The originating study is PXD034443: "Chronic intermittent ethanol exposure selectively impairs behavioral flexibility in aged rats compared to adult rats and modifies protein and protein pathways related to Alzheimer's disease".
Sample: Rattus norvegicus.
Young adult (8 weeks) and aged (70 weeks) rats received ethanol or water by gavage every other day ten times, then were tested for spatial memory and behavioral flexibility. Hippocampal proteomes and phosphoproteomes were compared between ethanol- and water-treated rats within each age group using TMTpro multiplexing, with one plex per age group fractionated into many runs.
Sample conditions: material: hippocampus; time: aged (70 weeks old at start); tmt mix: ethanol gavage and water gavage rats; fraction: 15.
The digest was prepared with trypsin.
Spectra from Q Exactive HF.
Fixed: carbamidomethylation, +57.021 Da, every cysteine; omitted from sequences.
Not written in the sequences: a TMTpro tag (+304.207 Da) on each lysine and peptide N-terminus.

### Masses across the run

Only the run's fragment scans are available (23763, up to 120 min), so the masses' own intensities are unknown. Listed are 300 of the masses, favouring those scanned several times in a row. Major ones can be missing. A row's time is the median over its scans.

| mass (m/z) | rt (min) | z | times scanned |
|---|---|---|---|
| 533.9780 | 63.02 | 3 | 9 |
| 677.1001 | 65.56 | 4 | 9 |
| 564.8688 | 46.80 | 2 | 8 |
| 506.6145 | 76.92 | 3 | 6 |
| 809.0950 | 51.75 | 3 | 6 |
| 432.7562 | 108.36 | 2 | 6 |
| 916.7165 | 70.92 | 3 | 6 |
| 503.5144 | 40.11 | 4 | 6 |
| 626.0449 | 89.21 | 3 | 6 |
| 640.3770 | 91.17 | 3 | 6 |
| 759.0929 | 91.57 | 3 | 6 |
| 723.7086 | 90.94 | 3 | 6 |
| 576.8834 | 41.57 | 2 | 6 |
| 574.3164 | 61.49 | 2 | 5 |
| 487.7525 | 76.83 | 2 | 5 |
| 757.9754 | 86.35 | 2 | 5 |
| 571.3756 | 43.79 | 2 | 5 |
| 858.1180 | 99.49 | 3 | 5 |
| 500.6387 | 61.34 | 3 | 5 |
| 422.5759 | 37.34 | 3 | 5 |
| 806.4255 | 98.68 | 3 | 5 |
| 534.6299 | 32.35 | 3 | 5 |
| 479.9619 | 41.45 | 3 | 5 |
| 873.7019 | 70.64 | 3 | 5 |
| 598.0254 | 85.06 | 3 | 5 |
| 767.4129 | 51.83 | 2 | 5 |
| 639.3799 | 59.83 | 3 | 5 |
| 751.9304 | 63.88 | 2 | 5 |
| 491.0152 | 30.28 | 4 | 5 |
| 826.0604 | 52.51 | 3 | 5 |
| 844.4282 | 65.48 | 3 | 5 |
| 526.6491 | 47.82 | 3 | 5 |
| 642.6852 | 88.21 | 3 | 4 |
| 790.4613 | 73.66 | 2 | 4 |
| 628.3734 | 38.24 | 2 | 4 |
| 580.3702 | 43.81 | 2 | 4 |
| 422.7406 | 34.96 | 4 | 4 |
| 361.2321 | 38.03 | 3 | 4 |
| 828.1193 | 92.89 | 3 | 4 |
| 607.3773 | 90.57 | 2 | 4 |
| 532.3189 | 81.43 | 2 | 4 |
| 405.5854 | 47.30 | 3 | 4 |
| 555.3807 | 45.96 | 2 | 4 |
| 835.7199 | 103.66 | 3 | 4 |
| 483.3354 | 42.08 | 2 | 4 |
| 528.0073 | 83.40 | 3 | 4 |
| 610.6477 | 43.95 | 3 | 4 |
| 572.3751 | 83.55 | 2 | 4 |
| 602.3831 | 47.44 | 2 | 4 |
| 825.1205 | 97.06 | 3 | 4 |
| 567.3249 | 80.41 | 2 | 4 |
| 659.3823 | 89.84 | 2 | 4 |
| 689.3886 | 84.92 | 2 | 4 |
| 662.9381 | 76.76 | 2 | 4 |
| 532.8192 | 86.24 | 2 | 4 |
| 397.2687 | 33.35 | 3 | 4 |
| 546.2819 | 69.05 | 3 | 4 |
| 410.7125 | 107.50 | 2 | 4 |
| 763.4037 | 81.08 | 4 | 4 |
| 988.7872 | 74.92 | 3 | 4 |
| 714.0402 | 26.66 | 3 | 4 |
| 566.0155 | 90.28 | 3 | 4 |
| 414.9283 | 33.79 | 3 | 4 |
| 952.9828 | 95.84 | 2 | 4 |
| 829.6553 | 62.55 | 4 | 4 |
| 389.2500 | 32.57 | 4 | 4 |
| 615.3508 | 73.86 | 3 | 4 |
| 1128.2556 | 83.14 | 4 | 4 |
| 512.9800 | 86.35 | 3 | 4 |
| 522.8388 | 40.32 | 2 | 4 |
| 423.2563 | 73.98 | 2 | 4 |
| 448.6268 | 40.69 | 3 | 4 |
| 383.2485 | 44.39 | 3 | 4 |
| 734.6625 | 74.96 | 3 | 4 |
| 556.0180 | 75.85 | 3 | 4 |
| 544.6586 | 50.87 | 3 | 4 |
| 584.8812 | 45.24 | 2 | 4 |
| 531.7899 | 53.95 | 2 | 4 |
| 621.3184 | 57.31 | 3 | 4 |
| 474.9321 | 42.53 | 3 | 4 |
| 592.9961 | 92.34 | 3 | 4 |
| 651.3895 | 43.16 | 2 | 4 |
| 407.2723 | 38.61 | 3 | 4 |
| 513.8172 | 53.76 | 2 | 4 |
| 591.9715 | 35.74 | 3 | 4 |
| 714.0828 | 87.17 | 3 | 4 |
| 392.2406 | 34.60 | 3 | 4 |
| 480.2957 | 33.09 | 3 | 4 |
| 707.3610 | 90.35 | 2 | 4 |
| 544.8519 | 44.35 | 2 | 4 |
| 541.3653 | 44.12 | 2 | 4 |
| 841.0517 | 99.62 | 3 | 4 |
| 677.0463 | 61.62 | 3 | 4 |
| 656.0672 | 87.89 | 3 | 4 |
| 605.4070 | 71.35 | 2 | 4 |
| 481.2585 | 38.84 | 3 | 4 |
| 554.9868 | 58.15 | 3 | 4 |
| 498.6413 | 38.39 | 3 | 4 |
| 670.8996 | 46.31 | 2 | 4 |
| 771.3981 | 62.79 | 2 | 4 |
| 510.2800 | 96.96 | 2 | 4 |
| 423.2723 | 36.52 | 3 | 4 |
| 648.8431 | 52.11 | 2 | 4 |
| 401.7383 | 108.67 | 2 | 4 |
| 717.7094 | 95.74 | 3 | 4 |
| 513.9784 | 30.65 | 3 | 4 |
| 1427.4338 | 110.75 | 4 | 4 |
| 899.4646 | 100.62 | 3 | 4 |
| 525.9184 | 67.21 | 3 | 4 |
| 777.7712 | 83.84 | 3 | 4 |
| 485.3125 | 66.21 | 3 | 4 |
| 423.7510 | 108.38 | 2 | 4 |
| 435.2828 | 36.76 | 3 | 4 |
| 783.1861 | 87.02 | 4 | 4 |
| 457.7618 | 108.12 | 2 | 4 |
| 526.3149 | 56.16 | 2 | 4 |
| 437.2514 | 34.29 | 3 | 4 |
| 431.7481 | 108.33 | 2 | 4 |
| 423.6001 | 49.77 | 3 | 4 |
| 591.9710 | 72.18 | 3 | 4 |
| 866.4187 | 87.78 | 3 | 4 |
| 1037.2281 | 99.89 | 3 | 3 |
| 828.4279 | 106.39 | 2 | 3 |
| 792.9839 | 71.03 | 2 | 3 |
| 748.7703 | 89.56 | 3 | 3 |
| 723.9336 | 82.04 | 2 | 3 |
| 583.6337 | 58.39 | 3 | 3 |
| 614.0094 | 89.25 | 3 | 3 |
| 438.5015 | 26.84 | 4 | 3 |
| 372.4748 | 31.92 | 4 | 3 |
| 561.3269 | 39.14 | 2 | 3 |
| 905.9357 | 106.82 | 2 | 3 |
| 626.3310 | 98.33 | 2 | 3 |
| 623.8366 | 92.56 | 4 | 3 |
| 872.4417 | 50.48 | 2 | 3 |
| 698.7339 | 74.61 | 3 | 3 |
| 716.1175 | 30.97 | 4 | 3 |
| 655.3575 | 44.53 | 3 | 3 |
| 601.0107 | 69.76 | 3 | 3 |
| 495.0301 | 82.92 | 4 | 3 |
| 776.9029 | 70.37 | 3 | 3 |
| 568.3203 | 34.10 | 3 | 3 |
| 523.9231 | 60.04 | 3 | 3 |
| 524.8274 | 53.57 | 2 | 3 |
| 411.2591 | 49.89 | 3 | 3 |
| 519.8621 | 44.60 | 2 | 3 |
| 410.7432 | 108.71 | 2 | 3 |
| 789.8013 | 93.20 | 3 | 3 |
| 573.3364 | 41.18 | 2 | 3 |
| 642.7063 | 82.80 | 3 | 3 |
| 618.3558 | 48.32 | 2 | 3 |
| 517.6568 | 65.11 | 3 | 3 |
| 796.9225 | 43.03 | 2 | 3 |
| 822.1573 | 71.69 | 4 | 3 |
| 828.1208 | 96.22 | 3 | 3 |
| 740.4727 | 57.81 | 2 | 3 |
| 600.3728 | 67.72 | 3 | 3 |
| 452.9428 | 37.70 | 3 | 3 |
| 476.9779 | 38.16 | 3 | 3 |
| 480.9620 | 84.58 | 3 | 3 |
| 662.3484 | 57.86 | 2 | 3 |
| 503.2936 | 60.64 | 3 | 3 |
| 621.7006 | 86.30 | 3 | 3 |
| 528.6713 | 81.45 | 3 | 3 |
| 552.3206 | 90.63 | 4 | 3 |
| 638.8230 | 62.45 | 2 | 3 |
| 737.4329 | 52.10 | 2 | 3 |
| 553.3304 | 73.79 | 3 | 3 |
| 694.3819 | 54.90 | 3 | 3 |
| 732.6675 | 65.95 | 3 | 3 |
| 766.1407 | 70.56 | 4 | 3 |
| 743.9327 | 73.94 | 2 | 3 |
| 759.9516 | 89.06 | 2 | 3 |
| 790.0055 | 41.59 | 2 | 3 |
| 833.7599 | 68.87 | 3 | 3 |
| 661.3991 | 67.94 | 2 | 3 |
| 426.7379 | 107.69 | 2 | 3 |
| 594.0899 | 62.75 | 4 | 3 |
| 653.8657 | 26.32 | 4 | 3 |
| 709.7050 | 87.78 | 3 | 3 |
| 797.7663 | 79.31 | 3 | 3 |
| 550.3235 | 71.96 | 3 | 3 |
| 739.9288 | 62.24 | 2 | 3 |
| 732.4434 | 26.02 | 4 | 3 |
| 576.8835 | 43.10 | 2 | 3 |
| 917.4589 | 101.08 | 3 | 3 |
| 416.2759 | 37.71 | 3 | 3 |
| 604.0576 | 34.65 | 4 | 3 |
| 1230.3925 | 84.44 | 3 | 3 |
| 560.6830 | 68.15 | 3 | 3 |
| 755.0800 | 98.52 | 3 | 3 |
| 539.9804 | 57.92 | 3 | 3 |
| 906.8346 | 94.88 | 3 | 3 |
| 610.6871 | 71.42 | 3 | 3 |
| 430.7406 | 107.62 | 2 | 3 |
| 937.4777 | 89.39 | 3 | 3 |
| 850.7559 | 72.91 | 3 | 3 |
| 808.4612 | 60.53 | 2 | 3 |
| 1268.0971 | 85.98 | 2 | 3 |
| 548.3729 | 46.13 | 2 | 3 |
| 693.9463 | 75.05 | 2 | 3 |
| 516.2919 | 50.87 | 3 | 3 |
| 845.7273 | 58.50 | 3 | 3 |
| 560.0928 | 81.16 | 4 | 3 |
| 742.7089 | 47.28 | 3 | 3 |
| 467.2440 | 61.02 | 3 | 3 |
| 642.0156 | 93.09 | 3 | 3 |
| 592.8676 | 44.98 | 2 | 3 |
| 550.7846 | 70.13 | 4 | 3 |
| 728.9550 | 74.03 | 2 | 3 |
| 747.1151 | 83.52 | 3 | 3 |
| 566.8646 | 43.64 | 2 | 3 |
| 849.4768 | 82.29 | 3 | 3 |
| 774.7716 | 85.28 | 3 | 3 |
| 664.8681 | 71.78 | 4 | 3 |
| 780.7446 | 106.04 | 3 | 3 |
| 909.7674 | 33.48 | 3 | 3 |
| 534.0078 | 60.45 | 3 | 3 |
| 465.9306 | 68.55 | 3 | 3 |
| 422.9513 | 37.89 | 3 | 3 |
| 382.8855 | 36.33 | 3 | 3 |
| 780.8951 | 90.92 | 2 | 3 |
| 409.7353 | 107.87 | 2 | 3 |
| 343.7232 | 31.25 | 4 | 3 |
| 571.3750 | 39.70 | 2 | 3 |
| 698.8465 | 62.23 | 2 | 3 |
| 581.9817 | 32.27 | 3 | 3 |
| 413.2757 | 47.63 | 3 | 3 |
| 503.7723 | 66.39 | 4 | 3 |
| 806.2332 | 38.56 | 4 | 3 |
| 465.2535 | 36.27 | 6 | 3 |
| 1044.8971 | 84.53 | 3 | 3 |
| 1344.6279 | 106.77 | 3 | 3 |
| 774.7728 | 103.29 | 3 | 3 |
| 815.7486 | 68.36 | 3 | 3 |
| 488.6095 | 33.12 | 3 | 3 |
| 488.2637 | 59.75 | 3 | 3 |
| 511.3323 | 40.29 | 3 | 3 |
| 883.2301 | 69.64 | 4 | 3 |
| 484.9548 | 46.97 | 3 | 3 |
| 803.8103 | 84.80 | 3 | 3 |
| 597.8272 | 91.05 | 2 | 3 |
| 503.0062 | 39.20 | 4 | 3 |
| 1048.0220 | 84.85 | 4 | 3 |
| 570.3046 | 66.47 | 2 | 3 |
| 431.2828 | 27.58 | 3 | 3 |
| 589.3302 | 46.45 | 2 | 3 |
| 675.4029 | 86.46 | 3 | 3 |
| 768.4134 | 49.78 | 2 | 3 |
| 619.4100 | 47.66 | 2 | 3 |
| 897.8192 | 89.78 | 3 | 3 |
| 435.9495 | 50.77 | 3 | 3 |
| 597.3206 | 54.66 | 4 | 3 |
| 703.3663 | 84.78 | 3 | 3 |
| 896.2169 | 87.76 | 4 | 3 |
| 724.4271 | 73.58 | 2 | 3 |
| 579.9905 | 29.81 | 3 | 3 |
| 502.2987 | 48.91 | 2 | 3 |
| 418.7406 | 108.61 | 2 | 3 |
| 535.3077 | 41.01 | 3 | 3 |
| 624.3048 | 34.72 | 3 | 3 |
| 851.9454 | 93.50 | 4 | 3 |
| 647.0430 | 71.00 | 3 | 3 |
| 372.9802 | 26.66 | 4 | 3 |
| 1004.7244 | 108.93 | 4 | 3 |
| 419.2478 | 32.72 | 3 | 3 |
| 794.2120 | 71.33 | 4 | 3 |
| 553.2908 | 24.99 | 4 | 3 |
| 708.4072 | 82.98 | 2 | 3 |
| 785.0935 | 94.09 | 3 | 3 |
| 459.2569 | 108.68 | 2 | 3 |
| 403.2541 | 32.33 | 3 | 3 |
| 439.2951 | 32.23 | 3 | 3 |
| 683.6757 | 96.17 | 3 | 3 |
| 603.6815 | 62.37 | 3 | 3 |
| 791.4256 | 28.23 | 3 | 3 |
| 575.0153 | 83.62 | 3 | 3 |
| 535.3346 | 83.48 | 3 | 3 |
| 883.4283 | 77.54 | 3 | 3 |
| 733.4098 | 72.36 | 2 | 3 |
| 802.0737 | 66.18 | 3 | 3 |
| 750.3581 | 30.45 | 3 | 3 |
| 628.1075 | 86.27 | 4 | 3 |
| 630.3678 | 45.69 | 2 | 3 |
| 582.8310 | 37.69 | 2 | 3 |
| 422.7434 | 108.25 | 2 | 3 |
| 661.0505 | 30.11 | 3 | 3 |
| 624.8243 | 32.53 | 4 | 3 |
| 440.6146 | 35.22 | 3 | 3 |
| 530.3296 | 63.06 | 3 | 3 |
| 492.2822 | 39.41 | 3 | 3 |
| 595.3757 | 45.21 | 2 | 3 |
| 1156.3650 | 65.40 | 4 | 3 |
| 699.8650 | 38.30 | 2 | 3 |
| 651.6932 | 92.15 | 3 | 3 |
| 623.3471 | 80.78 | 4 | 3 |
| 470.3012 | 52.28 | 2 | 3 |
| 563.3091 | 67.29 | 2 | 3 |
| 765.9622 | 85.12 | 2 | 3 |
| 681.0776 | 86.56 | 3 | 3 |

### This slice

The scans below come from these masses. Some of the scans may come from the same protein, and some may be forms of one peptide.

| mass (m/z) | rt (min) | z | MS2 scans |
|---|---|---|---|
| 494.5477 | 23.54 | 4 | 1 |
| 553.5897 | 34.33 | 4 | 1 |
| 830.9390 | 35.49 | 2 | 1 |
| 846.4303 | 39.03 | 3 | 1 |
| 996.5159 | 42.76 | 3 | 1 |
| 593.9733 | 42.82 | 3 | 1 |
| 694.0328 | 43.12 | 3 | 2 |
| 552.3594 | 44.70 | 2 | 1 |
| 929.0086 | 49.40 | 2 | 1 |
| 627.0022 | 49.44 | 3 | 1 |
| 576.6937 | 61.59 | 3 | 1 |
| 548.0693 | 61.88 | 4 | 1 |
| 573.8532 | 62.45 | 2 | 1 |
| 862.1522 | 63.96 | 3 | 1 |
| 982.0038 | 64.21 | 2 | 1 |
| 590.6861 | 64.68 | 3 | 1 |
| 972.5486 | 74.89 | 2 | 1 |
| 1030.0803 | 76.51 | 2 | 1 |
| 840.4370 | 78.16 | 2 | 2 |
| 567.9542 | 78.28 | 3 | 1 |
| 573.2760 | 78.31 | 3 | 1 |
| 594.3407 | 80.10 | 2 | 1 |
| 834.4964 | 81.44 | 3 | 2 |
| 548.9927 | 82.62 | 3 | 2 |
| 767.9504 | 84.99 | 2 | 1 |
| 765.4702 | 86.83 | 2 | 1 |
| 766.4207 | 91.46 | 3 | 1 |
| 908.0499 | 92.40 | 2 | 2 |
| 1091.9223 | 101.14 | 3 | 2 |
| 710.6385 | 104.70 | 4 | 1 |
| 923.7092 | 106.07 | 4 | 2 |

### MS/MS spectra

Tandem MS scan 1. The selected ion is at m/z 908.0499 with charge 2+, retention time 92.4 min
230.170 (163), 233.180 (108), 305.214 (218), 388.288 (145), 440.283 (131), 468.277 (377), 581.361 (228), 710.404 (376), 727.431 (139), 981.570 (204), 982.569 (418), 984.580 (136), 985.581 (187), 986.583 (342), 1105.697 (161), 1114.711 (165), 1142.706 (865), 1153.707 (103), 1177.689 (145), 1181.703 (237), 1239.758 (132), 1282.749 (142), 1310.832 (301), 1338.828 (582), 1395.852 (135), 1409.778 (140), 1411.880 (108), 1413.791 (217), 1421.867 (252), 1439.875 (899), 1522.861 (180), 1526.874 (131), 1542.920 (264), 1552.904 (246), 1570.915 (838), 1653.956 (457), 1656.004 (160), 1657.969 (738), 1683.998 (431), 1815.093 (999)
Assignments:
  1105.697 y7
  468.277 b1
  581.361 b2
  710.404 b3
  1142.706 b4
  1239.758 b5
  1338.828 b6
  1439.875 b7
  1570.915 b8
  1683.998 b9
  1421.867 b7-H2O
  1552.904 b8-H2O
  440.283 a1
  1114.711 a4
  1310.832 a6
  1411.880 a7
  1542.920 a8
  1656.004 a9
  1815.093 precursor
  305.214 intact tag
Candidate: YLEKPVTMLL
Confidence: 99%
From: Dihydrolipoyllysine-residue acetyltransferase component of pyruvate dehydrogenase complex, mitochondrial (Dlat, P08461)

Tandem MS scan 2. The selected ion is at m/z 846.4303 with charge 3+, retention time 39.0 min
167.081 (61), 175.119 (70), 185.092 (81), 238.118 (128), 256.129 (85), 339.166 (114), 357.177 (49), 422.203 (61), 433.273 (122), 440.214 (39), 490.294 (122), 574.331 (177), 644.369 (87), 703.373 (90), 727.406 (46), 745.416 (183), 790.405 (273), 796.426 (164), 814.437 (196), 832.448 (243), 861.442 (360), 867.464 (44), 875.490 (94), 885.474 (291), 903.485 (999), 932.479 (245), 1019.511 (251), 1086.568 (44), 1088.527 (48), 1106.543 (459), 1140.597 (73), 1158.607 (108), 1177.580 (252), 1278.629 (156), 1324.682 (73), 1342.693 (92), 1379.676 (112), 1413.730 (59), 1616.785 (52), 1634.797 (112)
Assignments:
  175.119 y1
  574.331 y5
  703.373 y6
  790.405 y7
  861.442 y8
  932.479 y9
  1019.511 y10
  1106.543 y11
  1177.580 y12
  1278.629 y13
  1379.676 y14
  1634.797 y17
  433.273 b1
  490.294 b2
  644.369 b4
  745.416 b5
  832.448 b6
  903.485 b7
  1158.607 b10
  1088.527 y11-H2O
  1616.785 y17-H2O
  727.406 b5-H2O
  814.437 b6-H2O
  885.474 b7-H2O
  1140.597 b10-H2O
  1342.693 b12-H2O
  1413.730 b13-H2O
  875.490 a7
  167.081 int. PS-H2O
  185.092 int. PS
  238.118 int. PGT-H2O
  256.129 int. PGT
  357.177 int. TSAP
Candidate: QGPGTSAPSATTASSAASEGTLQR
Confidence: 99%
From: Dual specificity protein phosphatase 15 (Dusp15, B4F7B7)

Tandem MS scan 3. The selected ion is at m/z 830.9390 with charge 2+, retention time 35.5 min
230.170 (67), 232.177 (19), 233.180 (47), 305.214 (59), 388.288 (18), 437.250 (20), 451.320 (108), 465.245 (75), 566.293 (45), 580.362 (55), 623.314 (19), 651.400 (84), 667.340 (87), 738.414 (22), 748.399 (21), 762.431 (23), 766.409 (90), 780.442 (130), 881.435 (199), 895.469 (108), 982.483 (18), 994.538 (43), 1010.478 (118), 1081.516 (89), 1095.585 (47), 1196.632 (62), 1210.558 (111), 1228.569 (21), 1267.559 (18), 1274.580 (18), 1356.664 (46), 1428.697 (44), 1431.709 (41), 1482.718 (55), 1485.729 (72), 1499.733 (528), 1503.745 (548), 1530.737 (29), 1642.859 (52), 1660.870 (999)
Assignments:
  451.320 y1
  580.362 y2
  651.400 y3
  780.442 y4
  895.469 y5
  994.538 y6
  1095.585 y7
  1196.632 y8
  465.245 b1
  566.293 b2
  667.340 b3
  766.409 b4
  881.435 b5
  1010.478 b6
  1081.516 b7
  1210.558 b8
  762.431 y4-H2O
  748.399 b4-H2O
  437.250 a1
  738.414 a4
  982.483 a6
  1660.870 precursor
  305.214 intact tag
Candidate: CTTVDEAEK
Confidence: 99%
From: DENN domain-containing protein 5A (Dennd5a, G3V7Q0)

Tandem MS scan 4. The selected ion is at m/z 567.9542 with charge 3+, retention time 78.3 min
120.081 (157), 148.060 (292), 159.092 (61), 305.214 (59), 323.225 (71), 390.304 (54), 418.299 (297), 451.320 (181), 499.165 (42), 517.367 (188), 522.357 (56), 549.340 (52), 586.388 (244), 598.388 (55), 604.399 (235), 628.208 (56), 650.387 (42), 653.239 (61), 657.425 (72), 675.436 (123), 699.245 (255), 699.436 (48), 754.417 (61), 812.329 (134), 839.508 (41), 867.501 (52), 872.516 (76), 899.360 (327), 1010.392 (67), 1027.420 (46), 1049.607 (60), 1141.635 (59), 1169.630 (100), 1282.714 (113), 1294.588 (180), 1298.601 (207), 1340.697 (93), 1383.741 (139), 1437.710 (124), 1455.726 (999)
Assignments:
  148.060 y1
  499.165 y4
  628.208 y5
  699.245 y6
  812.329 y7
  899.360 y8
  1027.420 y9
  418.299 b1
  517.367 b2
  604.399 b3
  675.436 b4
  1455.726 b11
  1010.392 y9-NH3
  586.388 b3-H2O
  657.425 b4-H2O
  872.516 b6-H2O
  1437.710 b11-H2O
  390.304 a1
  305.214 intact tag
Candidate: IVSAQSLAEDDVE plus a sodium ion in place of a proton (+21.982 Da), site not determined
Confidence: 90%
From: Mitochondrial import receptor subunit TOM20 homolog (Tomm20, Q62760)

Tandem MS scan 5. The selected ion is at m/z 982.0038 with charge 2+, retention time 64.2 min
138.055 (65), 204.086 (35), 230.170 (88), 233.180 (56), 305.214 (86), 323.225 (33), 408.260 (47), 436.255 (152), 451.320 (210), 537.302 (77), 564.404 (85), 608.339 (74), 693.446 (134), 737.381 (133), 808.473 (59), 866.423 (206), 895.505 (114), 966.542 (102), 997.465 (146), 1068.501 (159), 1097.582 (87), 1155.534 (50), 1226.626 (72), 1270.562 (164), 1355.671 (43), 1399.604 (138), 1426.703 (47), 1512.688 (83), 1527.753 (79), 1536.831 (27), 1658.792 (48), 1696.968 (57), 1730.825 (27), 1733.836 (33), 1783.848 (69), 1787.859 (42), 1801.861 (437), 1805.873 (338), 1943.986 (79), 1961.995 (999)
Assignments:
  451.320 y1
  564.404 y2
  693.446 y3
  808.473 y4
  895.505 y5
  966.542 y6
  1097.582 y7
  1226.626 y8
  1355.671 y9
  1426.703 y10
  1527.753 y11
  436.255 b1
  537.302 b2
  608.339 b3
  737.381 b4
  866.423 b5
  997.465 b6
  1068.501 b7
  1155.534 b8
  1270.562 b9
  1399.604 b10
  1512.688 b11
  408.260 a1
  305.214 intact tag
Candidate: MTAEEMASDELK
Confidence: 99%
From: Transcription elongation factor A protein 1 (Tcea1, Q4KLL0)

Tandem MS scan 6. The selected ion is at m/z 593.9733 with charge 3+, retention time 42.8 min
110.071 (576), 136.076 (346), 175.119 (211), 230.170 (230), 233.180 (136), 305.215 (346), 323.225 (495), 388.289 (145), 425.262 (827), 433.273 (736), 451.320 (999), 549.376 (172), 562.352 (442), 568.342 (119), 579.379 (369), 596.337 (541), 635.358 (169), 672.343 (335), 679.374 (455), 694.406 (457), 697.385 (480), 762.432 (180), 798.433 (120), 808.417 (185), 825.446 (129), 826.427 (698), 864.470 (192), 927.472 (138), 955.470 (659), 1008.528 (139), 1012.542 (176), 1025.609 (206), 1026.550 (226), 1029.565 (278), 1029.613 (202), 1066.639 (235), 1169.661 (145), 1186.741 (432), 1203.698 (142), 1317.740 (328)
Assignments:
  451.320 y1
  579.379 y2
  694.406 y3
  825.446 y4
  433.273 b1
  596.337 b2
  697.385 b3
  826.427 b4
  955.470 b5
  562.352 y2-NH3
  679.374 b3-H2O
  808.417 b4-H2O
  568.342 a2
  798.433 a4
  927.472 a5
  136.076 imm Y
  305.215 intact tag
Candidate: QYTEEMDQK
Confidence: 99%
From: Meiosis regulator for oocyte development (Mios, D3Z9C0)

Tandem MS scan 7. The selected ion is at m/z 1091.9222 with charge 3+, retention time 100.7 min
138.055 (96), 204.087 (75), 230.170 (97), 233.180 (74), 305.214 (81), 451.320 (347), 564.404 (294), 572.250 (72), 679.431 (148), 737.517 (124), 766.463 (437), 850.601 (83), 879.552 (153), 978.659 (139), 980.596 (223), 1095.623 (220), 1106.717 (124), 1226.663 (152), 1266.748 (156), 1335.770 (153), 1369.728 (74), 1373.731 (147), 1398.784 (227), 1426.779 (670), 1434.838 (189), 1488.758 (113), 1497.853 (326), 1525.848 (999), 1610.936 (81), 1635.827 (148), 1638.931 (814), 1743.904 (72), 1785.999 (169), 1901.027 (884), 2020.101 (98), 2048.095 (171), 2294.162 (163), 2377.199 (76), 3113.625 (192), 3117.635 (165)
Assignments:
  451.320 y1
  564.404 y2
  679.431 y3
  766.463 y4
  879.552 y5
  980.596 y6
  1095.623 y7
  1226.663 y8
  1373.731 y9
  1488.758 y10
  1635.827 y11
  737.517 b1
  850.601 b2
  978.659 b3
  1106.717 b4
  1266.748 b5
  1426.779 b6
  1525.848 b7
  1638.931 b8
  1785.999 b9
  1901.027 b10
  2048.095 b11
  2294.162 b13
  2377.199 b14-H2O
  1398.784 a6
  1497.853 a7
  1610.936 a8
  2020.101 a11
  305.214 intact tag
Candidate: KLQQCCVIFDFMDTLSDLK
Confidence: 99%
From: Serine/threonine-protein phosphatase 2A 56 kDa regulatory subunit (Ppp2r5e, A0ABK0LBC2)

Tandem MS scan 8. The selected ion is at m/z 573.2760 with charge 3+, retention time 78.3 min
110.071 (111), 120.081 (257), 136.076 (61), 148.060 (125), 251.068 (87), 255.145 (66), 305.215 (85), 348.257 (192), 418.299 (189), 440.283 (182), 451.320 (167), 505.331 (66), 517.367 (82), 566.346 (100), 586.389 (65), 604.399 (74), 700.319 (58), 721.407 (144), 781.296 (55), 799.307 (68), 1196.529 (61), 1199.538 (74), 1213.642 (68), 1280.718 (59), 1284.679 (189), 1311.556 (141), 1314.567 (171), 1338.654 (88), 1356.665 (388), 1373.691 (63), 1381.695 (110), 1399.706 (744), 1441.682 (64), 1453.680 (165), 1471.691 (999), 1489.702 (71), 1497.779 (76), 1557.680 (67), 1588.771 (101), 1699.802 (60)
Against scan 4, the neutral mass is about 15.97 Da heavier. Recurring here: scan 4's b1, b2, b3 and y1. Moved by the same mass: scan 4's b11 to 1471.691.
Assignments:
  148.060 y1
  418.299 b1
  517.367 b2
  604.399 b3
  1356.665 b10
  1471.691 b11
  586.389 b3-H2O
  1338.654 b10-H2O
  1453.680 b11-H2O
  305.215 intact tag
Candidate: IVSAQSLAEDDVE with a calcium ion in place of two protons (+37.947 Da) (unlocalised)
Confidence: 90%
From: Mitochondrial import receptor subunit TOM20 homolog (Tomm20, Q62760)

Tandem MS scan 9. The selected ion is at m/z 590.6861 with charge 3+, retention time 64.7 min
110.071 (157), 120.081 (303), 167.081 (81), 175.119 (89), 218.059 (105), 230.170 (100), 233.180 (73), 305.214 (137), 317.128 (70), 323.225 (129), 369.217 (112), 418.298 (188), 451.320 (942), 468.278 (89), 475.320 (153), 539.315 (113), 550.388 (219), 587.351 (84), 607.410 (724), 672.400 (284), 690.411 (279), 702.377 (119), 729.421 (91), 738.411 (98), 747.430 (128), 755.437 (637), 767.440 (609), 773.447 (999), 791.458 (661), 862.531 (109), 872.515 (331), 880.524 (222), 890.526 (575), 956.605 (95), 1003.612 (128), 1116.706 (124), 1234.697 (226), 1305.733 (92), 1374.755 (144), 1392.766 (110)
Assignments:
  451.320 y1
  550.388 y2
  607.410 y3
  767.440 y4
  880.524 y5
  418.298 b1
  475.320 b2
  690.411 b4
  791.458 b5
  890.526 b6
  1003.612 b7
  672.400 b4-H2O
  773.447 b5-H2O
  872.515 b6-H2O
  862.531 a6
  218.059 int. CG
  317.128 int. CGV
  305.214 intact tag
Candidate: LGNTTVICGVK
Confidence: 99%
From: Exosome complex component RRP43 (Exosc8, A6JVC8)

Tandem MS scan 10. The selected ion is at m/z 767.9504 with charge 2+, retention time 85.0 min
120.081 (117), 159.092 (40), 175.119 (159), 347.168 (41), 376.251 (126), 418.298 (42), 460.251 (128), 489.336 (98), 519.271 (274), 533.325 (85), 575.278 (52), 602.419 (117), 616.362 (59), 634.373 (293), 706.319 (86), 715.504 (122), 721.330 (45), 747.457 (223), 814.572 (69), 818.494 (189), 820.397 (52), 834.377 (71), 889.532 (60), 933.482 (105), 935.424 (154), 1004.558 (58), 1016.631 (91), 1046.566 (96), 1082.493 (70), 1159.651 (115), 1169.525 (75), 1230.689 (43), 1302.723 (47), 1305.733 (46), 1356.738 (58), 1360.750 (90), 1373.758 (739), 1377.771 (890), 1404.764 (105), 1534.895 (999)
Assignments:
  175.119 y1
  519.271 y4
  721.330 y6
  820.397 y7
  933.482 y8
  1046.566 y9
  1159.651 y10
  376.251 b1
  489.336 b2
  602.419 b3
  715.504 b4
  814.572 b5
  1016.631 b7
  1534.895 precursor
Candidate: ALILVSDLCAR
Confidence: 99%
From: Synaptotagmin-3 (Syt3, P40748)

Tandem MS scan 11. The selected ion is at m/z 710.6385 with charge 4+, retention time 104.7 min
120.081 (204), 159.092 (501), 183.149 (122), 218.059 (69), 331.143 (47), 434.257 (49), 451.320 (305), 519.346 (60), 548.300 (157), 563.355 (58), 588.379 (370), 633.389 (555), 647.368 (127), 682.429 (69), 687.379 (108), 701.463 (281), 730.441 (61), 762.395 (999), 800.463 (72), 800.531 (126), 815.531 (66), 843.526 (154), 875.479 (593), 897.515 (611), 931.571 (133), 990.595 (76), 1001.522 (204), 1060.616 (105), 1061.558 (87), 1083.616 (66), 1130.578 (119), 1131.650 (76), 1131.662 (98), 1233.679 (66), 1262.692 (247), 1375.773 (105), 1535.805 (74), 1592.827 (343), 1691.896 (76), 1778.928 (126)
Assignments:
  687.379 y6
  800.463 y7
  897.515 y8
  1083.616 y10
  519.346 b2
  633.389 b3
  730.441 b4
  843.526 b5
  990.595 b6
  1233.679 b8
  1592.827 b11-NH3
  815.531 a5
  120.081 imm F
Candidate: TLNPIFNETFQFSVPLAELAQR
Confidence: 90%
From: Synaptotagmin-3 (Syt3, P40748)
Probably co-isolated: ENVDIWSVGCIMAEMVLHK (4+, m/z 710.62): y1 451.320, b2 548.300, y2 588.379, b3 647.368, y3 701.463, b4 762.395, y4 800.531, b5 875.479, y5 931.571, y6 1060.616, b6 1061.558, y7 1131.650, y8 1262.692, y9 1375.773, y10 1535.805, y12 1691.896, y13 1778.928

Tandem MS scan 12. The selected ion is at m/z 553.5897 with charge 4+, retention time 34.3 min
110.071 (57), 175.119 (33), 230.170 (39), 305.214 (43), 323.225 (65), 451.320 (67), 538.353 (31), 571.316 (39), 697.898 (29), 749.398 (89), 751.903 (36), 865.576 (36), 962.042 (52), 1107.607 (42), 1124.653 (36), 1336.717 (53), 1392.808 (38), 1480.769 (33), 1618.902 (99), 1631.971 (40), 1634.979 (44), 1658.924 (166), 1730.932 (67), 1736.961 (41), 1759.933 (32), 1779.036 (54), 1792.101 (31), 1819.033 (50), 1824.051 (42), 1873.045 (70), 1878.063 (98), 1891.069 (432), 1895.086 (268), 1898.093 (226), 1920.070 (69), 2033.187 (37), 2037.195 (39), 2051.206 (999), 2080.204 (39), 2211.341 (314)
Assignments:
  451.320 y1
  1792.101 y13
  1124.653 b6
  697.898 b10++
  1107.607 b6-NH3
  2211.341 precursor
  305.214 intact tag
Candidate: DKGGSAVGGGPLRK
Confidence: 90%
From: Synaptotagmin-3 (Syt3, P40748)

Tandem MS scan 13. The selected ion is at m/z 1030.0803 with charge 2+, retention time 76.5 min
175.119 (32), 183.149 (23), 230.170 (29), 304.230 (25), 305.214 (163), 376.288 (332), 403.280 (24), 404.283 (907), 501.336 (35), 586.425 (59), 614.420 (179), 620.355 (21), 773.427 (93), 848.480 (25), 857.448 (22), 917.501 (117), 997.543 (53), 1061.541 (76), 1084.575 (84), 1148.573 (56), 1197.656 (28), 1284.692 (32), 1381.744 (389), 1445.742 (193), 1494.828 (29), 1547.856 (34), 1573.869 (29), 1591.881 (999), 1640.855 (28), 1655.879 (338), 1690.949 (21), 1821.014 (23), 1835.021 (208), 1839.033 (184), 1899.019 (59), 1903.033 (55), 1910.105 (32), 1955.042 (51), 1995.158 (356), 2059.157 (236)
Assignments:
  175.119 y1
  1061.541 y10
  1148.573 y11
  1445.742 y14
  1655.879 y16
  404.283 b1
  501.336 b2
  614.420 b3
  997.543 y10-CH4SO
  1084.575 y11-CH4SO
  1197.656 y12-CH4SO
  1284.692 y13-CH4SO
  1381.744 y14-CH4SO
  1494.828 y15-CH4SO
  1591.881 y16-CH4SO
  376.288 a1
  586.425 a3
  2059.157 precursor
  305.214 intact tag
Candidate: VPLPSLSPTM(ox)QAGTIAR
Confidence: 90%
From: Dihydrolipoyllysine-residue acetyltransferase component of pyruvate dehydrogenase complex, mitochondrial (Dlat, P08461)

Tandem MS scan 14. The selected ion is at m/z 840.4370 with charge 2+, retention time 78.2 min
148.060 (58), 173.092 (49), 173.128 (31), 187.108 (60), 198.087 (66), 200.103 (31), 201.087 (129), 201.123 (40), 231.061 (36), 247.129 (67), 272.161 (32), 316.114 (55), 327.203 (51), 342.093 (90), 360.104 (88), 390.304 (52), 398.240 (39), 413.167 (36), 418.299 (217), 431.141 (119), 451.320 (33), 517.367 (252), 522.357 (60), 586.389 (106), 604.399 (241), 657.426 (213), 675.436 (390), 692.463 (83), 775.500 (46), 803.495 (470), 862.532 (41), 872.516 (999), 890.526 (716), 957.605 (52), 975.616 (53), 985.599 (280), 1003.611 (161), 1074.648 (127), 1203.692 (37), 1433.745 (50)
Against scan 4, the neutral mass is about 21.98 Da lighter. The peaks in common include scan 4's b1, b2, b3, b4 and y1. Shifted by that mass: that scan's b11 to 1433.745.
Assignments:
  148.060 y1
  247.129 y2
  418.299 b1
  517.367 b2
  604.399 b3
  675.436 b4
  803.495 b5
  890.526 b6
  1003.611 b7
  1074.648 b8
  1203.692 b9
  1433.745 b11
  586.389 b3-H2O
  657.426 b4-H2O
  872.516 b6-H2O
  985.599 b7-H2O
  390.304 a1
  775.500 a5
  862.532 a6
  975.616 a7
  173.092 int. AE-CO
  173.128 int. SL-CO
  187.108 int. VS
  200.103 int. AQ
  201.087 int. AE
  201.123 int. SL
  231.061 int. DD
  272.161 int. SLA
  316.114 int. AED
  342.093 int. EDD-H2O
  360.104 int. EDD
  431.141 int. AEDD
Candidate: IVSAQSLAEDDVE
Confidence: 99%
From: Mitochondrial import receptor subunit TOM20 homolog (Tomm20, Q62760)

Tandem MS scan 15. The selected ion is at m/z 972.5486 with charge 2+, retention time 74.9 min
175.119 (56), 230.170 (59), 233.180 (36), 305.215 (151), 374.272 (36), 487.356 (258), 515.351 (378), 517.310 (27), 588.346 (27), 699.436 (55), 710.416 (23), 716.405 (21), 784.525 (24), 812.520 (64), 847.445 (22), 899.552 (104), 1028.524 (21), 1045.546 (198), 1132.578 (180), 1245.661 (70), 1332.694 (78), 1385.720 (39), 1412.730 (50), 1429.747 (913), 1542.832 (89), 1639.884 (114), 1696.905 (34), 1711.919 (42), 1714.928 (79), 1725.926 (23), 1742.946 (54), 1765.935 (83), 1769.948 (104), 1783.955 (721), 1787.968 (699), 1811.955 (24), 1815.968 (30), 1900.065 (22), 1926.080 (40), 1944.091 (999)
Assignments:
  175.119 y1
  517.310 y5
  588.346 y6
  716.405 y7
  847.445 y8
  1045.546 y10
  1132.578 y11
  1245.661 y12
  1332.694 y13
  1429.747 y14
  1542.832 y15
  515.351 b2
  699.436 b4
  812.520 b5
  899.552 b6
  1028.524 y10-NH3
  1412.730 y14-NH3
  374.272 a1
  487.356 a2
  784.525 a5
  1944.091 precursor
  305.215 intact tag
Candidate: PLPSLSPTMQAGTIAR
Confidence: 99%
From: Dihydrolipoyllysine-residue acetyltransferase component of pyruvate dehydrogenase complex, mitochondrial (Dlat, P08461)

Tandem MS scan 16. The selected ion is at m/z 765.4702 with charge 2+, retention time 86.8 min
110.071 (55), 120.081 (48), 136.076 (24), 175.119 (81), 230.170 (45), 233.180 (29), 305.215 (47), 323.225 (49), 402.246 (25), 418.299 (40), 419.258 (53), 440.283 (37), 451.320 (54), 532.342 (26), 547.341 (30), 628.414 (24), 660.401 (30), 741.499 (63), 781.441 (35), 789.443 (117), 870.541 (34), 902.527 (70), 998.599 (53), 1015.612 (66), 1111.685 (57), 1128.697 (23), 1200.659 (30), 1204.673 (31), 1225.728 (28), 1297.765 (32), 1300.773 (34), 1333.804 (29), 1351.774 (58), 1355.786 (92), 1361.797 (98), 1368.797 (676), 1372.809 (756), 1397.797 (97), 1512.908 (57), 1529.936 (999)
Assignments:
  175.119 y1
  402.246 y4
  628.414 y6
  741.499 y7
  870.541 y8
  998.599 y9
  1111.685 y10
  419.258 b1
  532.342 b2
  660.401 b3
  789.443 b4
  902.527 b5
  1015.612 b6
  1128.697 b7
  547.341 y10-H2O++
  1529.936 precursor
  305.215 intact tag
Candidate: NLQEILIGAVR
Confidence: 99%
From: Receptor protein-tyrosine kinase (Egfr, A0ABK0LZB0)

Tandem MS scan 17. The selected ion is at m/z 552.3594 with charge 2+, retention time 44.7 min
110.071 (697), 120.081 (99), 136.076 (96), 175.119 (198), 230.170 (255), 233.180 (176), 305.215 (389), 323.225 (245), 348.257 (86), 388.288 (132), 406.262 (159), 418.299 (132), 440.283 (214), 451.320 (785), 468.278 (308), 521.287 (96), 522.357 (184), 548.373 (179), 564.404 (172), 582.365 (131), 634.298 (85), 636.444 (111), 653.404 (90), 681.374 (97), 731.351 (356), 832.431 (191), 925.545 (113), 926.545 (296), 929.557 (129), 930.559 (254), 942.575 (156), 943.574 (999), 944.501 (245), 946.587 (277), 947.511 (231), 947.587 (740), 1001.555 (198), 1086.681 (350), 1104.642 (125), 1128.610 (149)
Assignments: nothing assigned
Candidate: no confident match

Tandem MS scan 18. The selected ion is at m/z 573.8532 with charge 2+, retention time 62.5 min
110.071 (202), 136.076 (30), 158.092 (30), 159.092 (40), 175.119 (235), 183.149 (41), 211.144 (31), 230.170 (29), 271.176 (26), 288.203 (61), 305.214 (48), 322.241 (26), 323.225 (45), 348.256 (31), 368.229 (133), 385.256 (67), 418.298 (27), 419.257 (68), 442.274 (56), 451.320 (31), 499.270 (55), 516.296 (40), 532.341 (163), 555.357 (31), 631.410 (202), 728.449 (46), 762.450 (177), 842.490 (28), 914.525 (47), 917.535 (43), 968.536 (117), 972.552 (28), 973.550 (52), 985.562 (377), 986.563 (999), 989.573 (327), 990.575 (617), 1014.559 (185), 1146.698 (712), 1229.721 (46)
Assignments:
  175.119 y1
  288.203 y2
  385.256 y3
  516.296 y4
  728.449 y6
  419.257 b1
  532.341 b2
  631.410 b3
  762.450 b4
  158.092 y1-NH3
  271.176 y2-NH3
  368.229 y3-NH3
  499.270 y4-NH3
  1146.698 precursor
  305.214 intact tag
Candidate: NLVMPLR
Confidence: 99%
From: Calcium-activated potassium channel subunit alpha-1 (Kcnma1, Q62976)

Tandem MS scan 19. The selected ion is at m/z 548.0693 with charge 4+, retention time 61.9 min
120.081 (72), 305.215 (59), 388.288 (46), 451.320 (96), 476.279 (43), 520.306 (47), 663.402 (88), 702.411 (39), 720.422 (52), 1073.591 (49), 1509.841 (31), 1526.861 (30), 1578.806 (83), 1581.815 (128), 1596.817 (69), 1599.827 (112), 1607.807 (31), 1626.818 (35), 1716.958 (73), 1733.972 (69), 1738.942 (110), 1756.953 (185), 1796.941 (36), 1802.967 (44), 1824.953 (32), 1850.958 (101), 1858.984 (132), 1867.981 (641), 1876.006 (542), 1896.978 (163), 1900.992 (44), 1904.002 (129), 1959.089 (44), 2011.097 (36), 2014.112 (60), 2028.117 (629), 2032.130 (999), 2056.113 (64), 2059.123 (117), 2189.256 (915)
Assignments: nothing assigned
Candidate: unassigned

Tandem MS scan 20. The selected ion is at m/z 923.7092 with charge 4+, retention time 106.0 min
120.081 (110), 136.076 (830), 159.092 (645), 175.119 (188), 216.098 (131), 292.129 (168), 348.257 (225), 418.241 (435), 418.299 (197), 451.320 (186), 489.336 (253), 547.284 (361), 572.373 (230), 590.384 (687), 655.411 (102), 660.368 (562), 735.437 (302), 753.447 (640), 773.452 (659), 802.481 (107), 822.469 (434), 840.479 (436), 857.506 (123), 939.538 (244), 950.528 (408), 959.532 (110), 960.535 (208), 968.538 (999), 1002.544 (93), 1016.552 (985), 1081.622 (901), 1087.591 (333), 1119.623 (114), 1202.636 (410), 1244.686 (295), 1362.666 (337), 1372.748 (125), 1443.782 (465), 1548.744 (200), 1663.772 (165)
Assignments:
  175.119 y1
  418.241 y4
  547.284 y5
  660.368 y6
  773.452 y7
  959.532 y8
  1016.552 y9
  1087.591 y10
  418.299 b1
  489.336 b2
  590.384 b3
  753.447 b4
  840.479 b5
  968.538 b6
  1081.622 b7
  1244.686 b8
  1372.748 b9
  1443.782 b10
  572.373 b3-H2O
  735.437 b4-H2O
  822.469 b5-H2O
  950.528 b6-H2O
  216.098 int. SQ
  292.129 int. YQ
  136.076 imm Y
  159.092 imm W
Candidate: LATYSQLYQAWTEGLDWCNAGWLLEGSVR
Confidence: 99%
From: Hyaluronan and proteoglycan link protein 2 (Hapln2, Q9ESM2)

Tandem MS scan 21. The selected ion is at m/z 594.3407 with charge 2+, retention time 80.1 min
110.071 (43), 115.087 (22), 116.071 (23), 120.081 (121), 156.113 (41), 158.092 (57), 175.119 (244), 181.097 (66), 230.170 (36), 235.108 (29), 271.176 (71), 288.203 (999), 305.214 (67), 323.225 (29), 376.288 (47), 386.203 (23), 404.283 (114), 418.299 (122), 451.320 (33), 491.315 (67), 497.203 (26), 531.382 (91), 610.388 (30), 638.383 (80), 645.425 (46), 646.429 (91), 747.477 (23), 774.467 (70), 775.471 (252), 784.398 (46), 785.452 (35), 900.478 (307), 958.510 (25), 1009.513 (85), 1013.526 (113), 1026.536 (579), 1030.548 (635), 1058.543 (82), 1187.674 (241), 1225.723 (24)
Assignments:
  175.119 y1
  288.203 y2
  784.398 y6
  404.283 b1
  491.315 b2
  638.383 b3
  785.452 b4
  900.478 b5
  158.092 y1-NH3
  271.176 y2-NH3
  386.203 y3-NH3
  376.288 a1
  610.388 a3
  1187.674 precursor
  235.108 int. SF
  497.203 int. SFFD
  120.081 imm F
  305.214 intact tag
Candidate: VSFFDLR
Confidence: 99%
From: Eukaryotic translation initiation factor 3 subunit I (Eif3i, B0BNA7)

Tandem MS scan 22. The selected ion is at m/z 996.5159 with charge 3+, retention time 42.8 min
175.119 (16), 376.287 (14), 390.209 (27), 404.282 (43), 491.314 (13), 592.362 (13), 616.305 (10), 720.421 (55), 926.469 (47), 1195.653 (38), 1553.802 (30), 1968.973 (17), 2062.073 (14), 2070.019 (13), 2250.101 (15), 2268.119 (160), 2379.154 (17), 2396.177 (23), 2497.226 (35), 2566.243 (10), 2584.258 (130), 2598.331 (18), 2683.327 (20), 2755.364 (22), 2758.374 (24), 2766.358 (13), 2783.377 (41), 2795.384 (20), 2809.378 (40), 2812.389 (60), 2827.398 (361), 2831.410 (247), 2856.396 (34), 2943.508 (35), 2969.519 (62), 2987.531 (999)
Assignments:
  175.119 y1
  390.209 y4
  616.305 y6
  926.469 y10
  1195.653 y12
  1553.802 y16
  1968.973 y20
  2070.019 y21
  2268.119 y23
  2396.177 y24
  2497.226 y25
  2584.258 y26
  404.282 b1
  491.314 b2
  592.362 b3
  720.421 b4
  2062.073 b17
  2598.331 b23
  2250.101 y23-H2O
  2379.154 y24-NH3
  2566.243 y26-H2O
  376.287 a1
  2987.531 precursor
Candidate: VSTQPTTGTQEASAELRPAAAPESGAR
Confidence: 90%
From: NADH:ubiquinone oxidoreductase subunit V3 (Ndufv3, G3V644)

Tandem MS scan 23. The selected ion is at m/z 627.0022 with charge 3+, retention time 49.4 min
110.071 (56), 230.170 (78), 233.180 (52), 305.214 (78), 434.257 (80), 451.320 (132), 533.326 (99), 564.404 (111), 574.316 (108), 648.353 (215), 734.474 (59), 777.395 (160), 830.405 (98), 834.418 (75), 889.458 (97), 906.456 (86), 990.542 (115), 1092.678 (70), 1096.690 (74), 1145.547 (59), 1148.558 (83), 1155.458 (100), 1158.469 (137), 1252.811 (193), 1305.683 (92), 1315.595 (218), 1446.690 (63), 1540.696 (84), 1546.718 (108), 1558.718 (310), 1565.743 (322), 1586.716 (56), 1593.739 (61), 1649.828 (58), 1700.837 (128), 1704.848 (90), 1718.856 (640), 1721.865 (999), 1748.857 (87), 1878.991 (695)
Assignments: nothing assigned
Candidate: no peptide assigned

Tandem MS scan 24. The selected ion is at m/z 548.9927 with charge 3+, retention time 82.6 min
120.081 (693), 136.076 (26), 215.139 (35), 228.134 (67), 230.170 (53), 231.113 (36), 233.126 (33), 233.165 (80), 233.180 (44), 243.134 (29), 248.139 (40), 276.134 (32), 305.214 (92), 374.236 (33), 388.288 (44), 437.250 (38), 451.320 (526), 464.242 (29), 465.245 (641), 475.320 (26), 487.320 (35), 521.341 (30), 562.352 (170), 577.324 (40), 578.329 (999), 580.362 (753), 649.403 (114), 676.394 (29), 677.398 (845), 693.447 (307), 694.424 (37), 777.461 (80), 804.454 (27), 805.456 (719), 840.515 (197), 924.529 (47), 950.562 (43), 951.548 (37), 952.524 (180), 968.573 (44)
Assignments:
  451.320 y1
  580.362 y2
  693.447 y3
  840.515 y4
  968.573 y5
  465.245 b1
  578.329 b2
  677.398 b3
  805.456 b4
  952.524 b5
  562.352 y2-H2O
  950.562 y5-H2O
  951.548 y5-NH3
  437.250 a1
  649.403 a3
  777.461 a4
  924.529 a5
  215.139 int. LE-CO
  228.134 int. VQ
  243.134 int. LE
  248.139 int. QF-CO
  276.134 int. QF
  120.081 imm F
  305.214 intact tag
Candidate: CIVQFLEK
Confidence: 99%
From: Serine/threonine-protein phosphatase 2A 56 kDa regulatory subunit (Ppp2r5e, A0ABK0LBC2)

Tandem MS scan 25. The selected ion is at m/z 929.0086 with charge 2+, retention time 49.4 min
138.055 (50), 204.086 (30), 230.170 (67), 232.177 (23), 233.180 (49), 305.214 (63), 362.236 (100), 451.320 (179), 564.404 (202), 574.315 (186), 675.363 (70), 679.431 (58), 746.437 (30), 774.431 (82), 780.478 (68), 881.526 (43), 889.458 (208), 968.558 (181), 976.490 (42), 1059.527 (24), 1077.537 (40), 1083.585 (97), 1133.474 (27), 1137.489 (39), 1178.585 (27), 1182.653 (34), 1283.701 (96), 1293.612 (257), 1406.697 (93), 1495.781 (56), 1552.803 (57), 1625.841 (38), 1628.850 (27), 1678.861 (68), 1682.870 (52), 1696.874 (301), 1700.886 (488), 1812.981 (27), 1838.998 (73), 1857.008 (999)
Assignments:
  451.320 y1
  564.404 y2
  679.431 y3
  780.478 y4
  881.526 y5
  968.558 y6
  1083.585 y7
  1182.653 y8
  1283.701 y9
  1495.781 y11
  362.236 b1
  574.315 b3
  675.363 b4
  774.431 b5
  889.458 b6
  976.490 b7
  1077.537 b8
  1178.585 b9
  1293.612 b10
  1406.697 b11
  1059.527 b8-H2O
  746.437 a5
  1857.008 precursor
  305.214 intact tag
Candidate: GPDTVDSTTDIK
Confidence: 99%
From: Lysosome-associated membrane glycoprotein 1 (Lamp1, P14562)

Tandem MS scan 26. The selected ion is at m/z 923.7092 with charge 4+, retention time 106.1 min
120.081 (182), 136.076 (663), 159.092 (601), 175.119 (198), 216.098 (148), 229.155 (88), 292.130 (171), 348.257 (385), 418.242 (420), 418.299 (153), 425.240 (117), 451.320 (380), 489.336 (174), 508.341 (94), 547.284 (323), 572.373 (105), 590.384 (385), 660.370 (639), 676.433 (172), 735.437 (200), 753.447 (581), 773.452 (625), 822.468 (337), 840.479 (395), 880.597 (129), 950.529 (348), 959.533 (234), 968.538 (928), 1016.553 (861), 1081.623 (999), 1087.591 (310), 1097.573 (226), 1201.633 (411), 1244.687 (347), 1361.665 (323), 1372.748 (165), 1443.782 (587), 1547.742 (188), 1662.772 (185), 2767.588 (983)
The same precursor as scan 20 and at about the same time. Shared peaks include scan 20's y1, y4, y5, y6, y7, y8, y9 and y10.
Assignments:
  175.119 y1
  418.242 y4
  547.284 y5
  660.370 y6
  773.452 y7
  959.533 y8
  1016.553 y9
  1087.591 y10
  1201.633 y11
  1361.665 y12
  1547.742 y13
  1662.772 y14
  418.299 b1
  489.336 b2
  590.384 b3
  753.447 b4
  840.479 b5
  968.538 b6
  1081.623 b7
  1244.687 b8
  1372.748 b9
  1443.782 b10
  572.373 b3-H2O
  735.437 b4-H2O
  822.468 b5-H2O
  950.529 b6-H2O
  216.098 int. SQ
  292.130 int. YQ
  136.076 imm Y
  159.092 imm W
Candidate: LATYSQLYQAWTEGLDWCNAGWLLEGSVR
Confidence: 99%
From: Hyaluronan and proteoglycan link protein 2 (Hapln2, Q9ESM2)

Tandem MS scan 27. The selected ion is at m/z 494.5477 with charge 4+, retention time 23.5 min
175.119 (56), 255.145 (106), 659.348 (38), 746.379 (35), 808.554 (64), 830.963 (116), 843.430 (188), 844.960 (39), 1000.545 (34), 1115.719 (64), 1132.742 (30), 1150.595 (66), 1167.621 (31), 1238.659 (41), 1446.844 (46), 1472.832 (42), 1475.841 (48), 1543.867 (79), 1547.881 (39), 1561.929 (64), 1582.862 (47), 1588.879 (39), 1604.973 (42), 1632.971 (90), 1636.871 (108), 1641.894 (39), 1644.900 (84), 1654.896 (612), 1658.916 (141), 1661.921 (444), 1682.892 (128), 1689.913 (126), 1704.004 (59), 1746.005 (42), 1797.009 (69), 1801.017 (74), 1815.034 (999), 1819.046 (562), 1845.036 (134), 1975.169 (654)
Assignments:
  175.119 y1
  659.348 y7
  746.379 y8
  843.430 y9
  1167.621 y12
  1238.659 y13
  808.554 b2
  1132.742 b5
  1561.929 b10
  1632.971 b11
  1704.004 b12
  255.145 y2-NH3
  1150.595 y12-NH3
  1115.719 b5-NH3
  1604.973 a11
  1975.169 precursor
Candidate: KAPARPSSASAAPR
Confidence: 99%
From: Microtubule-associated protein 1S (Map1s, P0C5W1)

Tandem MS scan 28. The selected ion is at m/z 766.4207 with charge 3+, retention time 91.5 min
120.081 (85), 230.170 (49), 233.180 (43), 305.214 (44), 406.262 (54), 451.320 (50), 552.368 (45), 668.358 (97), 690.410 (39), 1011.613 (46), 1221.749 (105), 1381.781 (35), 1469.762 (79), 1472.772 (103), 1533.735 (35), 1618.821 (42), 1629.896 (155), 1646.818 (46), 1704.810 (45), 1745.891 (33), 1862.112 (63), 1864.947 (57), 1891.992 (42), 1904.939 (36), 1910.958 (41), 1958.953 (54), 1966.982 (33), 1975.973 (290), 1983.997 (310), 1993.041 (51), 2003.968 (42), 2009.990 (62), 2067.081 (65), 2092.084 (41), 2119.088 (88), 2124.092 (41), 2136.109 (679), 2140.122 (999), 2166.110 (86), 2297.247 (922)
Assignments: nothing assigned
Candidate: none found

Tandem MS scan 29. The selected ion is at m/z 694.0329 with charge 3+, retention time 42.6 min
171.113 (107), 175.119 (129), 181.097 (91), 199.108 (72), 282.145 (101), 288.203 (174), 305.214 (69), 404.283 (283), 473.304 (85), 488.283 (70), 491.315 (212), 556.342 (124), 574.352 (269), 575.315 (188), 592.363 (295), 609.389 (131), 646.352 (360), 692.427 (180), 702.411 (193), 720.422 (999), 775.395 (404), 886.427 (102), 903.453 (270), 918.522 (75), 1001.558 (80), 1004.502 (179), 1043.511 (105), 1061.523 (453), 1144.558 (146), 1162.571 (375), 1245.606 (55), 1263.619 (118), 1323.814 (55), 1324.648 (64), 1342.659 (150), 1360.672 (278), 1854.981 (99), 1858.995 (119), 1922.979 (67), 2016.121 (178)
Relative to scan 22, the neutral mass is about 907.45 Da lighter. Recurring here: scan 22's b1, b2, b3, b4 and y1. Moved by the same mass: scan 22's y12 to 288.203 (y2 here), y16 to 646.352 (y6 here), y20 to 1061.523 (y10 here), y21 to 1162.571 (y11 here), y23 to 1360.672 (y13 here).
Assignments:
  175.119 y1
  288.203 y2
  488.283 y4
  575.315 y5
  646.352 y6
  775.395 y7
  903.453 y8
  1004.502 y9
  1061.523 y10
  1162.571 y11
  1263.619 y12
  1360.672 y13
  404.283 b1
  491.315 b2
  592.363 b3
  720.422 b4
  918.522 b6
  886.427 y8-NH3
  1043.511 y10-H2O
  1144.558 y11-H2O
  1245.606 y12-H2O
  1342.659 y13-H2O
  473.304 b2-H2O
  574.352 b3-H2O
  702.411 b4-H2O
  1001.558 b7-H2O
  692.427 a4
  171.113 int. PT-CO
  181.097 int. PT-H2O
  199.108 int. PT
  305.214 intact tag
Candidate: VSTQPTTGTQEASAELR
Confidence: 99%
From: NADH:ubiquinone oxidoreductase subunit V3 (Ndufv3, G3V644)

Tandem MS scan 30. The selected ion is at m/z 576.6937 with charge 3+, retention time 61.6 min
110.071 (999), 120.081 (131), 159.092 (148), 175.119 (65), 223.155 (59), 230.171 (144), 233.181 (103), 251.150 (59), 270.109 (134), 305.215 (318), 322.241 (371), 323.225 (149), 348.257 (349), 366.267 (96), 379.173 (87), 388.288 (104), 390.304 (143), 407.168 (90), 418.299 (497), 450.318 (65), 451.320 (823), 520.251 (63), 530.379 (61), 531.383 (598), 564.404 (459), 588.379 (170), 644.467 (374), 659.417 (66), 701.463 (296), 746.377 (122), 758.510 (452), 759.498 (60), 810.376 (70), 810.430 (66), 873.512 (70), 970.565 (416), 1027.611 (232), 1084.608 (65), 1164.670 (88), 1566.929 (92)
Assignments:
  451.320 y1
  564.404 y2
  701.463 y3
  873.512 y5
  970.565 y6
  1084.608 y7
  418.299 b1
  531.383 b2
  644.467 b3
  758.510 b4
  1027.611 b7
  1164.670 b8
  390.304 a1
  223.155 int. HL-CO
  251.150 int. HL
  270.109 int. PGN(deam)
  407.168 int. PGN(deam)H
  520.251 int. PGN(deam)HL
  110.071 imm H
  305.215 intact tag
Candidate: ILINPGN(deam)HLK
Confidence: 98%
From: Calcium-activated potassium channel subunit alpha-1 (Kcnma1, Q62976)

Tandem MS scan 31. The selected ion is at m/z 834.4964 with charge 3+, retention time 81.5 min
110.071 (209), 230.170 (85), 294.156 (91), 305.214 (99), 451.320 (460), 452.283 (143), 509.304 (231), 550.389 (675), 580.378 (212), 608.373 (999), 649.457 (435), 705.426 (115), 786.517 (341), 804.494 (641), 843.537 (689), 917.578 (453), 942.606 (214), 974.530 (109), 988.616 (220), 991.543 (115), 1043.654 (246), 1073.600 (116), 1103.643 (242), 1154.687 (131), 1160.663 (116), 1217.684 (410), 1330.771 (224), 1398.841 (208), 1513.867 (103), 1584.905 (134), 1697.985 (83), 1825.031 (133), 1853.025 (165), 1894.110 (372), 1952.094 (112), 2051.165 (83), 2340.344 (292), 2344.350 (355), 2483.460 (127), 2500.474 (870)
Assignments:
  451.320 y1
  550.389 y2
  649.457 y3
  786.517 y4
  843.537 y5
  942.606 y6
  1043.654 y7
  1398.841 y11
  1513.867 y12
  1584.905 y13
  1697.985 y14
  1894.110 y16
  452.283 b1
  509.304 b2
  608.373 b3
  705.426 b4
  804.494 b5
  917.578 b6
  988.616 b7
  1103.643 b8
  1160.663 b9
  1217.684 b10
  1330.771 b11
  1853.025 b16
  1952.094 b17
  2051.165 b18
  1154.687 y8-NH3
  580.378 a3
  1825.031 a16
  294.156 int. VGH
  110.071 imm H
  305.214 intact tag
Candidate: FGVPVIADGGIQTVGHVVK
Confidence: 99%
From: Inosine-5'-monophosphate dehydrogenase 1 (Impdh1, D3ZLZ7)

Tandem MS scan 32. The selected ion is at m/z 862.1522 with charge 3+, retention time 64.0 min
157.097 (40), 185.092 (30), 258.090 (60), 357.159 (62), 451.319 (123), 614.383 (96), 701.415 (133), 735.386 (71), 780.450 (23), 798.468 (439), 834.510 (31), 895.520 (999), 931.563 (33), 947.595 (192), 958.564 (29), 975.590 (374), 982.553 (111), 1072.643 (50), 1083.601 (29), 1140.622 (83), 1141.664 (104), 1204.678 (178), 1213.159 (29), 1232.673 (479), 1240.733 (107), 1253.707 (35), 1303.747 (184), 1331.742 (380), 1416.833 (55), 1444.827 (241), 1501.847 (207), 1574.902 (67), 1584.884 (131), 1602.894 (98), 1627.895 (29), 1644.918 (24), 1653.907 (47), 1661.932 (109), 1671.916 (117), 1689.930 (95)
Assignments:
  451.319 y1
  614.383 y2
  701.415 y3
  798.468 y4
  895.520 y5
  982.553 y6
  1083.601 y7
  1140.622 y8
  1253.707 y9
  975.590 b7
  1072.643 b8
  1232.673 b9
  1331.742 b10
  1444.827 b11
  1501.847 b12
  1602.894 b13
  1689.930 b14
  780.450 y4-H2O
  958.564 b7-NH3
  1584.884 b13-H2O
  1671.916 b14-H2O
  947.595 a7
  1204.678 a9
  1303.747 a10
  1416.833 a11
  1574.902 a13
  1661.932 a14
  157.097 int. SP-CO
  185.092 int. SP
  258.090 int. PC
  357.159 int. PCV
Candidate: RGATATLPCVLGTSPPSYK
Confidence: 99%
From: Hyaluronan and proteoglycan link protein 2 (Hapln2, Q9ESM2)

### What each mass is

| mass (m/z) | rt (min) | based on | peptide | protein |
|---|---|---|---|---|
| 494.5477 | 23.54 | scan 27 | KAPARPSSASAAPR | Map1s |
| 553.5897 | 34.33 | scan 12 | DKGGSAVGGGPLRK | Syt3 |
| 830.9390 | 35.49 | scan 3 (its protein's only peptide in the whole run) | CTTVDEAEK | Dennd5a (rests on one peptide) |
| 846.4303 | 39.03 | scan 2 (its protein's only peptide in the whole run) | QGPGTSAPSATTASSAASEGTLQR | Dusp15 (rests on one peptide) |
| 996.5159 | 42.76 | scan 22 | VSTQPTTGTQEASAELRPAAAPESGAR | Ndufv3 |
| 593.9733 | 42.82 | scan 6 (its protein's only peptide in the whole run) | QYTEEMDQK | Mios (rests on one peptide) |
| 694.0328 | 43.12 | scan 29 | VSTQPTTGTQEASAELR | Ndufv3 |
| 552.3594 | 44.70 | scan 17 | no label | - |
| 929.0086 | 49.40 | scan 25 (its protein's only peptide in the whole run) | GPDTVDSTTDIK | Lamp1 (rests on one peptide) |
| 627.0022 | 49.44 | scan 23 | no label | - |
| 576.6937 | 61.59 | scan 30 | ILINPGN(deam)HLK | Kcnma1 |
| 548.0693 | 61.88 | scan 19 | no label | - |
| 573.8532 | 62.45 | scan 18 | NLVMPLR | Kcnma1 |
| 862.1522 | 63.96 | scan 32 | RGATATLPCVLGTSPPSYK | Hapln2 |
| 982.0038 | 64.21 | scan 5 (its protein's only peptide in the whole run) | MTAEEMASDELK | Tcea1 (rests on one peptide) |
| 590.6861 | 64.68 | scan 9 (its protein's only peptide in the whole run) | LGNTTVICGVK | Exosc8 (rests on one peptide) |
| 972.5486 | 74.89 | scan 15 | PLPSLSPTMQAGTIAR | Dlat |
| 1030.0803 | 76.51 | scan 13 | VPLPSLSPTM(ox)QAGTIAR | Dlat |
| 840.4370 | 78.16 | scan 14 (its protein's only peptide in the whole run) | IVSAQSLAEDDVE | Tomm20 (rests on one peptide) |
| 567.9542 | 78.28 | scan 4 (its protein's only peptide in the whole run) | IVSAQSLAEDDVE with a sodium ion in place of a proton (+21.982 Da) (unlocalised) | Tomm20 (rests on one peptide) |
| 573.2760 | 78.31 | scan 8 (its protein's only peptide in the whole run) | IVSAQSLAEDDVE plus a calcium ion in place of two protons (+37.947 Da), site not determined | Tomm20 (rests on one peptide) |
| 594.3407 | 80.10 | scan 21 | VSFFDLR | Eif3i |
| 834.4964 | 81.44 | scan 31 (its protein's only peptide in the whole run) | FGVPVIADGGIQTVGHVVK | Impdh1 (rests on one peptide) |
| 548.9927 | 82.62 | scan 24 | CIVQFLEK | Ppp2r5e |
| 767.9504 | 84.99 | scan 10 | ALILVSDLCAR | Syt3 |
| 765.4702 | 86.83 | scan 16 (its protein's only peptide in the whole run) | NLQEILIGAVR | Egfr (rests on one peptide) |
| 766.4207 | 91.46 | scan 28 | no label | - |
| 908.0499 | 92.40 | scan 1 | YLEKPVTMLL | Dlat |
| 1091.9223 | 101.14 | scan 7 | KLQQCCVIFDFMDTLSDLK | Ppp2r5e |
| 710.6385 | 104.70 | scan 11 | TLNPIFNETFQFSVPLAELAQR | Syt3 |
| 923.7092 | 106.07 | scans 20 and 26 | LATYSQLYQAWTEGLDWCNAGWLLEGSVR | Hapln2 |

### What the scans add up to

- Scans 1, 13 and 15: 3 peptides of Dihydrolipoyllysine-residue acetyltransferase component of pyruvate dehydrogenase complex, mitochondrial (Dlat, P08461). These scans cover residues 85-101 and 623-632 of its 632 residues.
- Scans 7 and 24: 2 peptides of Serine/threonine-protein phosphatase 2A 56 kDa regulatory subunit (Ppp2r5e, A0ABK0LBC2). These scans cover residues 66-84 and 287-294 of its 496 residues.
- Scans 10, 11 and 12: 3 peptides of Synaptotagmin-3 (Syt3, P40748). These scans cover residues 13-23, 86-99 and 357-378 of its 588 residues.
- Scans 18 and 30: 2 peptides of Calcium-activated potassium channel subunit alpha-1 (Kcnma1, Q62976). These scans cover residues 649-658 and 806-812 of its 1209 residues.
- Scans 20, 26 and 32: 2 peptides of Hyaluronan and proteoglycan link protein 2 (Hapln2, Q9ESM2). These scans cover residues 50-68 and 178-206 of its 341 residues.
- Scans 22 and 29: 2 peptides of NADH:ubiquinone oxidoreductase subunit V3 (Ndufv3, G3V644). These scans cover residues 288-314 of its 458 residues.